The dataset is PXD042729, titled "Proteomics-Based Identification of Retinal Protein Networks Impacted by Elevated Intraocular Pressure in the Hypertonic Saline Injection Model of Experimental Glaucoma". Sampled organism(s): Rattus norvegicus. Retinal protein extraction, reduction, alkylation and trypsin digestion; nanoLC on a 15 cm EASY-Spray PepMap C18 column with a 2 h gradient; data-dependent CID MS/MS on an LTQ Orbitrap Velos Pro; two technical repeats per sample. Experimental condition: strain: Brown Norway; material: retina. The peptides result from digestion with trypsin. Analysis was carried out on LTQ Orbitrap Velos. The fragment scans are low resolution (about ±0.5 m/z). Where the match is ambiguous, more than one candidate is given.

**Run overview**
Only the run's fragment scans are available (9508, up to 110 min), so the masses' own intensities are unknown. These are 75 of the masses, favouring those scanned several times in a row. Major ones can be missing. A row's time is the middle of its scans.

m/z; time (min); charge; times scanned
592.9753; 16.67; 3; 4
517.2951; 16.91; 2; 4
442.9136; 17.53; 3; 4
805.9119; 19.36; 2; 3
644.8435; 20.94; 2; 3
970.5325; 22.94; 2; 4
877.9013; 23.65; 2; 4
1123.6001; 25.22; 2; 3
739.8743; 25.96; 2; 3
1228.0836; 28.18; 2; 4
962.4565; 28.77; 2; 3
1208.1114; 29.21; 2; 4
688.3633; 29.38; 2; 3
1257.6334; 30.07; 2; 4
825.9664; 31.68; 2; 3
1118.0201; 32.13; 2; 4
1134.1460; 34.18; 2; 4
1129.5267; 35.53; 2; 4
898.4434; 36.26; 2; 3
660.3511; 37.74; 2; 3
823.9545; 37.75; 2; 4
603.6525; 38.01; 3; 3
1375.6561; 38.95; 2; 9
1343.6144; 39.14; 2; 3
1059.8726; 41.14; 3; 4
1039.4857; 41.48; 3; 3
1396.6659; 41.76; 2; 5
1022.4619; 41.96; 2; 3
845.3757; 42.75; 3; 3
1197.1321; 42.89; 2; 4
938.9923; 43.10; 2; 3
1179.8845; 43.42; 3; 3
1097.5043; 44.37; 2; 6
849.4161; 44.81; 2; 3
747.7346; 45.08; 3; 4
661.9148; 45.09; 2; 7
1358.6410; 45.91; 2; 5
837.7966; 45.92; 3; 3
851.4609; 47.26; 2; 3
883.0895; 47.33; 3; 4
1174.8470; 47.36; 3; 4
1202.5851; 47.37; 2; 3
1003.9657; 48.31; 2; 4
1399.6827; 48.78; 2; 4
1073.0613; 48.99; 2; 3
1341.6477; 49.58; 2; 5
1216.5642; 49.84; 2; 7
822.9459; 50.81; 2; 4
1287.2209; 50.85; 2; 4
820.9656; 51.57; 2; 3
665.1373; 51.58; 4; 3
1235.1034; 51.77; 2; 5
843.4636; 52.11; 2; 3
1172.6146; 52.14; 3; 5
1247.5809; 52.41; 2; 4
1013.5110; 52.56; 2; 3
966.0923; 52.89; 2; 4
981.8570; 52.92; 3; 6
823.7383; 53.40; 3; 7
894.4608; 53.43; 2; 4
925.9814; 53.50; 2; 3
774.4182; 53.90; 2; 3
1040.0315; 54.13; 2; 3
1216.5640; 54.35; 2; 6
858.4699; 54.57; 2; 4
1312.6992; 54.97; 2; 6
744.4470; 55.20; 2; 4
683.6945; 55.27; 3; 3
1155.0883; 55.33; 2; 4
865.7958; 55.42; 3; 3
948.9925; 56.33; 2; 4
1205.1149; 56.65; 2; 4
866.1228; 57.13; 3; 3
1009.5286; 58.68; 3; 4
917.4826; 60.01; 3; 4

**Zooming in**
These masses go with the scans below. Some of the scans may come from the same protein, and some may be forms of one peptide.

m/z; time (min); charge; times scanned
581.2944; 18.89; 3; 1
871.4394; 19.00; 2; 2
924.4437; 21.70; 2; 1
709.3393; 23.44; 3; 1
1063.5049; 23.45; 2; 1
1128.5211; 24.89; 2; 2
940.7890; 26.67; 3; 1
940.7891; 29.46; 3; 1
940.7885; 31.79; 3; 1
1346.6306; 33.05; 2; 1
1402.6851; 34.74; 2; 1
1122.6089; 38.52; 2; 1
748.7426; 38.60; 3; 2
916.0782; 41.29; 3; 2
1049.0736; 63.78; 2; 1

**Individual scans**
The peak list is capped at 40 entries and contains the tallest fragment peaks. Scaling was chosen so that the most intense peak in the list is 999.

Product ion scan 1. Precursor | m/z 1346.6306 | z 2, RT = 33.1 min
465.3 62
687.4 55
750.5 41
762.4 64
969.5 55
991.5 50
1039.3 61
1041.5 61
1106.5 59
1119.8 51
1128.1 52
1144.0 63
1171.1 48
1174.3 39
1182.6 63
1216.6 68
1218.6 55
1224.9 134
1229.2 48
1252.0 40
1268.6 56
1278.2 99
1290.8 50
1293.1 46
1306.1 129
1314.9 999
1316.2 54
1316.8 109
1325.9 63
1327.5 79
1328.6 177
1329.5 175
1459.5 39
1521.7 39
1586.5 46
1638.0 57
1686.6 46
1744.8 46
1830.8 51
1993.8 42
Identified fragments: 991.5 = y8 | 1216.6 = y10 | 1521.7 = y13 | 1993.8 = y17 | 1224.9 = y21++ | 1830.8 = b16
Peptide: LMHMADTIEEGTM(ox)PKEMSDIIQR
Posterior probability: 80%
Next best: LMHM(ox)ADTIEEGTMPKEMSDIIQR (5%)
Protein: G protein subunit alpha transducin 1 (Gnat1, D3ZSS5)

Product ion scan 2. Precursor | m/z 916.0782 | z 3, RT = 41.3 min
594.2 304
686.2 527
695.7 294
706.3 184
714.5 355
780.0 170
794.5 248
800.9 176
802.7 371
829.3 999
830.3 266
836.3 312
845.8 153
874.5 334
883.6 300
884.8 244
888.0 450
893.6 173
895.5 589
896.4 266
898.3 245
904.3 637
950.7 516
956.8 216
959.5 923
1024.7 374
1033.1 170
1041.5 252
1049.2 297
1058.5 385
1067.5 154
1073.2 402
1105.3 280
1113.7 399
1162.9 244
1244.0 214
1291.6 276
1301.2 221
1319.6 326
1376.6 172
Identified fragments: 594.2 = y5 | 895.5 = y8 | 1058.5 = y9 | 686.2 = y12++ | 714.5 = y13++ | 959.5 = y17++ | 829.3 = b7 | 1319.6 = b11 | 1376.6 = b12 | 794.5 = b14++ | 1162.9 = b21++ | 1244.0 = b22++ | 1041.5 = b9 or b18++ | 1291.6 = b23-H2O++ or a11 | 830.3 = b7 isotope | 896.4 = y8 isotope
Peptide: AHLSIC(cam)FPDYDGPNTYDDAGNYIK
Posterior probability: 99%
Next best: n/a
Protein: G protein subunit alpha transducin 1 (Gnat1, D3ZSS5)

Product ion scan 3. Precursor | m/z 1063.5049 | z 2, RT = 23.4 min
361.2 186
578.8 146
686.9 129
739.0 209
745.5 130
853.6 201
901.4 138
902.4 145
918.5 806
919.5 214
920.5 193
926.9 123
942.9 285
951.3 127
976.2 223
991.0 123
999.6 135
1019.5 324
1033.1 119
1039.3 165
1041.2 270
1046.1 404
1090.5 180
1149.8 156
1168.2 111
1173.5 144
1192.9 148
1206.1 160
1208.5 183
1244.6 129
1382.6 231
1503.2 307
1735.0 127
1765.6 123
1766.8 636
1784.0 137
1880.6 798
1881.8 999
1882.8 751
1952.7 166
Identified fragments: 361.2 = y3 | 918.5 = y8 | 1090.5 = y10 | 745.5 = b7 | 1208.5 = b11 | 1765.6 = b16 | 1880.6 = b17 | 901.4 = y8-NH3 | 739.0 = y13-H2O++ | 919.5 = y8 isotope | 1881.8 = b17 isotope
Peptide: AMTTLNIQYGDSARQDDAR
Posterior probability: 90%
Next best: n/a
Protein: G protein subunit alpha transducin 1 (Gnat1, D3ZSS5)

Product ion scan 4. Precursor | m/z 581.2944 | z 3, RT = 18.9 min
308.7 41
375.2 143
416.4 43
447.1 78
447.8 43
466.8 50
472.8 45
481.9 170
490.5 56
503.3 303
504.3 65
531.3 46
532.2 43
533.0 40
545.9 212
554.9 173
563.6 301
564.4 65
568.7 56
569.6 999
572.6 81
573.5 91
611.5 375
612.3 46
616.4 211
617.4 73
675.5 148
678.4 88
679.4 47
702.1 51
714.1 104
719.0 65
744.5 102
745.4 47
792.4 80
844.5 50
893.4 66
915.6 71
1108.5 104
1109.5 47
Identified fragments: 375.2 = y3 | 503.3 = y4 | 616.4 = y5 | 308.7 = y5++ | 744.5 = y6 | 416.4 = y7++ | 466.8 = y8++ | 714.1 = y13++ | 563.6 = b10++ | 915.6 = y8-NH3 | 792.4 = b7-H2O | 893.4 = b8-H2O | 1108.5 = b10-H2O | 554.9 = b10-H2O++ | 675.5 = b12-H2O++ | 719.0 = b13-H2O++ | 611.5 = b11-H2O++ or b5 | 504.3 = y4 isotope | 617.4 = y5 isotope | 745.4 = y6 isotope
Peptide: EWGTHAQTSQIQSIR
Posterior probability: 99%
Next best: n/a
Protein: Beta-crystallin A3 (Cryba1, P14881)

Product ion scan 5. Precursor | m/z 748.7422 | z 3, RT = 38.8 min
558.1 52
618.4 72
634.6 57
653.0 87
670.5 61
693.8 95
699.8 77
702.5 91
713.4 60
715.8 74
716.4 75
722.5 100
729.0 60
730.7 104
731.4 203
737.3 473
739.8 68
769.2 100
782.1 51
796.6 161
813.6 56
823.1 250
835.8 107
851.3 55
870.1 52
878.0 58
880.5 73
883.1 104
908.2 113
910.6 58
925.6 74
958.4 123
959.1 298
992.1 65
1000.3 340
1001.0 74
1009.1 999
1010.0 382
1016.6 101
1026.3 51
Identified fragments: 823.1 = y13++ | 908.2 = y15++ | 958.4 = y16++ | 1009.1 = y17++ | 713.4 = b7
Peptide: VKTTGIIETQFSFKDLNFR
Posterior probability: 90%
Next best: n/a
Protein: G protein subunit alpha transducin 1 (Gnat1, D3ZSS5)

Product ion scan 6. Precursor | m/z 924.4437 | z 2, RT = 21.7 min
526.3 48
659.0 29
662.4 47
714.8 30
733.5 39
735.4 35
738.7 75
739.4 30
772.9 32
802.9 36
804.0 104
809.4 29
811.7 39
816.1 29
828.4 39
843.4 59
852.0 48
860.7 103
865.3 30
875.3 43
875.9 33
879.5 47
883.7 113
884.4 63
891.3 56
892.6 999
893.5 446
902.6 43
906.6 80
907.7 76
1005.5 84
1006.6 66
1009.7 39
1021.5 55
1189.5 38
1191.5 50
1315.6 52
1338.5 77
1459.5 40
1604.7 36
Identified fragments: 662.4 = y6 | 1005.5 = y9 | 1191.5 = y11 | 1338.5 = y12 | 804.0 = y14++ | 860.7 = y15++ | 843.4 = b7 | 1315.6 = b11 | 1604.7 = b14 | 802.9 = b14++ | 1006.6 = y9 isotope
Peptide: KLMHM(ox)ADTIEEGTMPK
Posterior probability: 70%
Next best: KLM(ox)HMADTIEEGTMPK (25%)
Protein: G protein subunit alpha transducin 1 (Gnat1, D3ZSS5)

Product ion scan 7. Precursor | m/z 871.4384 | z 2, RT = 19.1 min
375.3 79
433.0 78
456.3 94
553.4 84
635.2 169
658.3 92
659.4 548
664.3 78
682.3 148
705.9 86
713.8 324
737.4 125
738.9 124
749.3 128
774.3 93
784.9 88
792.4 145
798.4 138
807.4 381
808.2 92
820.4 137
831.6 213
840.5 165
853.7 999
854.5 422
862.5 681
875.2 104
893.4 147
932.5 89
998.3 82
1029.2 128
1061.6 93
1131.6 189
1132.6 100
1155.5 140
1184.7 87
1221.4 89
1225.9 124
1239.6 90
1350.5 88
Identified fragments: 375.3 = y3 | 831.6 = y7 | 932.5 = y8 | 1131.6 = y10 | 635.2 = y11++ | 713.8 = y13++ | 807.4 = y14++ | 682.3 = b6 | 998.3 = b9 | 1239.6 = b11 | 456.3 = b4-H2O | 664.3 = b6-H2O | 792.4 = b7-H2O | 893.4 = b8-H2O | 1221.4 = b11-H2O | 1350.5 = b12-NH3 | 862.5 = p-H2O++ | 1132.6 = y10 isotope
Peptide: EWGTHAQTSQIQSIR
Posterior probability: 99%
Next best: n/a
Protein: Beta-crystallin A3 (Cryba1, P14881)

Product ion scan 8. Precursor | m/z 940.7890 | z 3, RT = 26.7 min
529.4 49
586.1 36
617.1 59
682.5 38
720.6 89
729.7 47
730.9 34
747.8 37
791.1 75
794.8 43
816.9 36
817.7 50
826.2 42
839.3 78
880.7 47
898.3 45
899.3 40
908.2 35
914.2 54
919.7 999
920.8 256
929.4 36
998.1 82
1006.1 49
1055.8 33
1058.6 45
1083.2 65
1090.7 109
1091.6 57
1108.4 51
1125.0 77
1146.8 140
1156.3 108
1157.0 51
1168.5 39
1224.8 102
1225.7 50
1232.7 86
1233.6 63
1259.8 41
Identified fragments: 529.4 = y4 | 1232.7 = y10 | 682.5 = y11++ | 1090.7 = y19++ | 1156.3 = y20++ | 1224.8 = y21++ | 794.8 = b14++ | 1146.8 = b20++ | 1259.8 = b22++ | 1233.6 = y10 isotope
Peptide: KLMHMADTIEEGTMPKEM(ox)SDIIQR
Posterior probability: 85%
Next best: n/a
Protein: G protein subunit alpha transducin 1 (Gnat1, D3ZSS5)

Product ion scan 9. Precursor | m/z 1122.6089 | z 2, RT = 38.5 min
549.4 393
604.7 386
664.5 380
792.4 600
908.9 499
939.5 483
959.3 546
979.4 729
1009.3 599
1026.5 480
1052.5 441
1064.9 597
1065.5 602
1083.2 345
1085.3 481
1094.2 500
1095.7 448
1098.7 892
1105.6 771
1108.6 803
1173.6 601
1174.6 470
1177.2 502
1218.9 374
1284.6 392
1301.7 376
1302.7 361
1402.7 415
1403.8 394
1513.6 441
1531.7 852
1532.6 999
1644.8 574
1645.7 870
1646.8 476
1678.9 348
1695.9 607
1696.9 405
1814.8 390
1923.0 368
Identified fragments: 549.4 = y4 | 664.5 = y5 | 792.4 = y6 | 939.5 = y7 | 1026.5 = y8 | 1173.6 = y9 | 1301.7 = y10 | 1402.7 = y11 | 1531.7 = y12 | 1644.8 = y13 | 1814.8 = y15 | 1009.3 = y17++ | 1695.9 = b15 | 1923.0 = b17 | 1174.6 = y9 isotope | 1302.7 = y10 isotope | 1403.8 = y11 isotope | 1532.6 = y12 isotope | 1696.9 = b15 isotope
Peptide: VKTTGIIETQFSFKDLNFR
Posterior probability: 99%
Next best: n/a
Protein: G protein subunit alpha transducin 1 (Gnat1, D3ZSS5)

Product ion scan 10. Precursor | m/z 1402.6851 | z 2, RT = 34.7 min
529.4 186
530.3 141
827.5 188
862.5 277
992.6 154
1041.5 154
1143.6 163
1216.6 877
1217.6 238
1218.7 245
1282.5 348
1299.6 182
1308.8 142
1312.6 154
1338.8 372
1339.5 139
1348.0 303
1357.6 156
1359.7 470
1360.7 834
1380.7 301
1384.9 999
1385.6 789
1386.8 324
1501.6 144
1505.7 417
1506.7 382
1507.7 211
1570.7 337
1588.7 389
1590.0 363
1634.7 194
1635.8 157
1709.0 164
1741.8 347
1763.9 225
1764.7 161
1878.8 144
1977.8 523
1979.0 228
Identified fragments: 529.4 = y4 | 862.5 = y7 | 1216.6 = y10 | 1505.7 = y13 | 1634.7 = y14 | 1763.9 = y15 | 1977.8 = y17 | 1338.8 = y23++ | 827.5 = b7 | 1041.5 = b9 | 1299.6 = b11 | 1588.7 = b14 | 1339.5 = b12-NH3 | 1570.7 = b14-H2O | 1282.5 = y22++ or b11-NH3 | 1217.6 = y10 isotope | 1506.7 = y13 isotope | 1635.8 = y14 isotope | 1979.0 = y17 isotope
Peptide: KLMHMADTIEEGTMPKEMSDIIQR
Posterior probability: 90%
Next best: n/a
Protein: G protein subunit alpha transducin 1 (Gnat1, D3ZSS5)

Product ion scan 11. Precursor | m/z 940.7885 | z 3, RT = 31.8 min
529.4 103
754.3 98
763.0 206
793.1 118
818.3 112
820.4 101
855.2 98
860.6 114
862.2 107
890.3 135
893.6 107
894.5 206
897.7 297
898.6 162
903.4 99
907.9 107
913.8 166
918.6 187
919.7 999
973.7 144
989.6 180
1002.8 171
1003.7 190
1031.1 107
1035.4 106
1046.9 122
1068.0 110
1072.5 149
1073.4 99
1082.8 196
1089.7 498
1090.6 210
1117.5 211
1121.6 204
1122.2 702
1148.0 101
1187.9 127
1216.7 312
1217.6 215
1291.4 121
Against scan 10, this peptide measures about 15.99 Da heavier. The peaks in common include scan 10's y4, y7 and y10.
Identified fragments: 529.4 = y4 | 862.2 = y7 | 1216.7 = y10 | 818.3 = y14++ | 989.6 = y17++ | 1046.9 = y18++ | 1082.8 = y19++ | 1148.0 = y20++ | 860.6 = y22+++ | 1217.6 = y10 isotope
Peptide: KLM(ox)HMADTIEEGTMPKEMSDIIQR
Posterior probability: 75%
Next best: KLMHM(ox)ADTIEEGTMPKEMSDIIQR (10%)
Protein: G protein subunit alpha transducin 1 (Gnat1, D3ZSS5)

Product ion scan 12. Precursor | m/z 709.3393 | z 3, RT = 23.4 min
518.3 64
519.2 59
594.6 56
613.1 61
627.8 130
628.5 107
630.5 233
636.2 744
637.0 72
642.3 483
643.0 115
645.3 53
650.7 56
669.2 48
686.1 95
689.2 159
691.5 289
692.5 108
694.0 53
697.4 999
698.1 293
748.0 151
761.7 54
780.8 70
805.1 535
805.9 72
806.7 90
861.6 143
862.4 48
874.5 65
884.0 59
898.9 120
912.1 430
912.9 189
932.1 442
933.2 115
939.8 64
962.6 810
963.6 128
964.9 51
Identified fragments: 627.8 = y11++ | 691.5 = y12++ | 748.0 = y13++ | 805.1 = y14++ | 861.6 = y15++ | 912.1 = y16++ | 962.6 = y17++ | 642.3 = y17+++ | 518.3 = b5 | 932.1 = b17-H2O++
Peptide: AMTTLNIQYGDSARQDDAR
Posterior probability: 90%
Next best: n/a
Protein: G protein subunit alpha transducin 1 (Gnat1, D3ZSS5)

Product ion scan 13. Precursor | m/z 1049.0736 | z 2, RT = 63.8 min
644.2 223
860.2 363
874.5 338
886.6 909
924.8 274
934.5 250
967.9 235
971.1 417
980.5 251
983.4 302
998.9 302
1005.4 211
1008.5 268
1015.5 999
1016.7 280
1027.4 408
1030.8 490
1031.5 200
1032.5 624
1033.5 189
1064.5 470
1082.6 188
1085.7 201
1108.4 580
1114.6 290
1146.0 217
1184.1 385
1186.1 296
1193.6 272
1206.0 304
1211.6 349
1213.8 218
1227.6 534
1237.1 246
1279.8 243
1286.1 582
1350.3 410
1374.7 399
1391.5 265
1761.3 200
Identified fragments: 886.6 = y8 | 1015.5 = y9 | 1114.6 = y10 | 1227.6 = y11 | 1374.7 = y12 | 874.5 = y15++ | 998.9 = y17++ | 983.4 = b8 | 1082.6 = b9 | 1211.6 = b10 | 1064.5 = b9-H2O | 1193.6 = b10-H2O | 1016.7 = y9 isotope
Peptide: TFTPLYFLVEPVDTLSVR
Posterior probability: 90%
Next best: n/a
Protein: Neogenin (Neo1, P97603)

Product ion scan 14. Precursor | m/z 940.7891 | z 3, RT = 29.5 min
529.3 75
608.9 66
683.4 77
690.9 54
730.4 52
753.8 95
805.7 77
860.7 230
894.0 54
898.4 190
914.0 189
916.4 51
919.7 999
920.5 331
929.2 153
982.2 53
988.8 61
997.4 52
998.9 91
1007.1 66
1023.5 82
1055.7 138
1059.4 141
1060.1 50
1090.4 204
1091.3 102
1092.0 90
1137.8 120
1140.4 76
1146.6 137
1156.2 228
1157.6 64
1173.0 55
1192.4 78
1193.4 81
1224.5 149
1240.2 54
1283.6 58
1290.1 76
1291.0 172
The same precursor as scan 8, but 3 min later. A modification may sit on another residue here, which would move the fragments between the two sites. Recurring here: scan 8's b20++, y4, y19++, y20++ and y21++.
Identified fragments: 529.3 = y4 | 608.9 = y10++ | 997.4 = y17++ | 1090.4 = y19++ | 1156.2 = y20++ | 1224.5 = y21++ | 1290.1 = y22++ | 860.7 = y22+++ | 898.4 = y23+++ | 1146.6 = b20++ | 1023.5 = b9-H2O | 1137.8 = b20-H2O++
Peptide: KLMHMADTIEEGTM(ox)PKEMSDIIQR
Posterior probability: 55%
Next best: KLMHMADTIEEGTMPKEM(ox)SDIIQR (35%)
Protein: G protein subunit alpha transducin 1 (Gnat1, D3ZSS5)

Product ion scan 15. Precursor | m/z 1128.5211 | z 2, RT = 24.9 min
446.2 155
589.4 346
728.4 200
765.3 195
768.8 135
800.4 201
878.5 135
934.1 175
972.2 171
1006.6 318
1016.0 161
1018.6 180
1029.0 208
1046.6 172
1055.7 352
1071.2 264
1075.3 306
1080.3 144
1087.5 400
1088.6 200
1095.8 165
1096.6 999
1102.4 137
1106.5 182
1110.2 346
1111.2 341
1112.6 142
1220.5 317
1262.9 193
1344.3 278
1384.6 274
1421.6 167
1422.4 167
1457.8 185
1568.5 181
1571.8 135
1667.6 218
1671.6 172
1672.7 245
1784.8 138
Identified fragments: 589.4 = y5 | 1421.6 = y12 | 1671.6 = y14 | 1784.8 = y15 | 1071.2 = y18++ | 972.2 = b8 | 1220.5 = b10 | 1667.6 = b14 | 1055.7 = b18++ | 1102.4 = b9-NH3
Peptide: DVKEIYSHM(ox)TC(cam)ATDTQNVK
Posterior probability: 90%
Next best: n/a
Protein: G protein subunit alpha transducin 1 (Gnat1, D3ZSS5)

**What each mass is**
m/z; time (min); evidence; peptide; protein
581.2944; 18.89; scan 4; EWGTHAQTSQIQSIR; Cryba1
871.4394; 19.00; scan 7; EWGTHAQTSQIQSIR; Cryba1
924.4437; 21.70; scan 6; KLMHM(ox)ADTIEEGTMPK (site uncertain); Gnat1
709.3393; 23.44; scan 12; AMTTLNIQYGDSARQDDAR; Gnat1
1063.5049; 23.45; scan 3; AMTTLNIQYGDSARQDDAR; Gnat1
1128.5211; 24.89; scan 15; DVKEIYSHM(ox)TC(cam)ATDTQNVK; Gnat1
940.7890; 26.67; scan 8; KLMHMADTIEEGTMPKEM(ox)SDIIQR; Gnat1
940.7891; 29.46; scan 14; KLMHMADTIEEGTM(ox)PKEMSDIIQR (site uncertain); Gnat1
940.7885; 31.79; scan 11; KLM(ox)HMADTIEEGTMPKEMSDIIQR (site uncertain); Gnat1
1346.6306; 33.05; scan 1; LMHMADTIEEGTM(ox)PKEMSDIIQR (site uncertain); Gnat1
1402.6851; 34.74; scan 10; KLMHMADTIEEGTMPKEMSDIIQR; Gnat1
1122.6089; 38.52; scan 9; VKTTGIIETQFSFKDLNFR; Gnat1
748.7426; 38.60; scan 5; VKTTGIIETQFSFKDLNFR; Gnat1
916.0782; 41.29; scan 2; AHLSIC(cam)FPDYDGPNTYDDAGNYIK; Gnat1
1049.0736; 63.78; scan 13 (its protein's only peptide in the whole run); TFTPLYFLVEPVDTLSVR; Neo1 (rests on one peptide)

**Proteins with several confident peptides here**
- Scans 1, 2, 3, 5, 6, 8, 9, 10, 11, 12, 14 and 15: 7 peptides of G protein subunit alpha transducin 1 (Gnat1, D3ZSS5). These scans cover residues 83-125, 175-193, 277-300 and 311-329 of its 350 residues.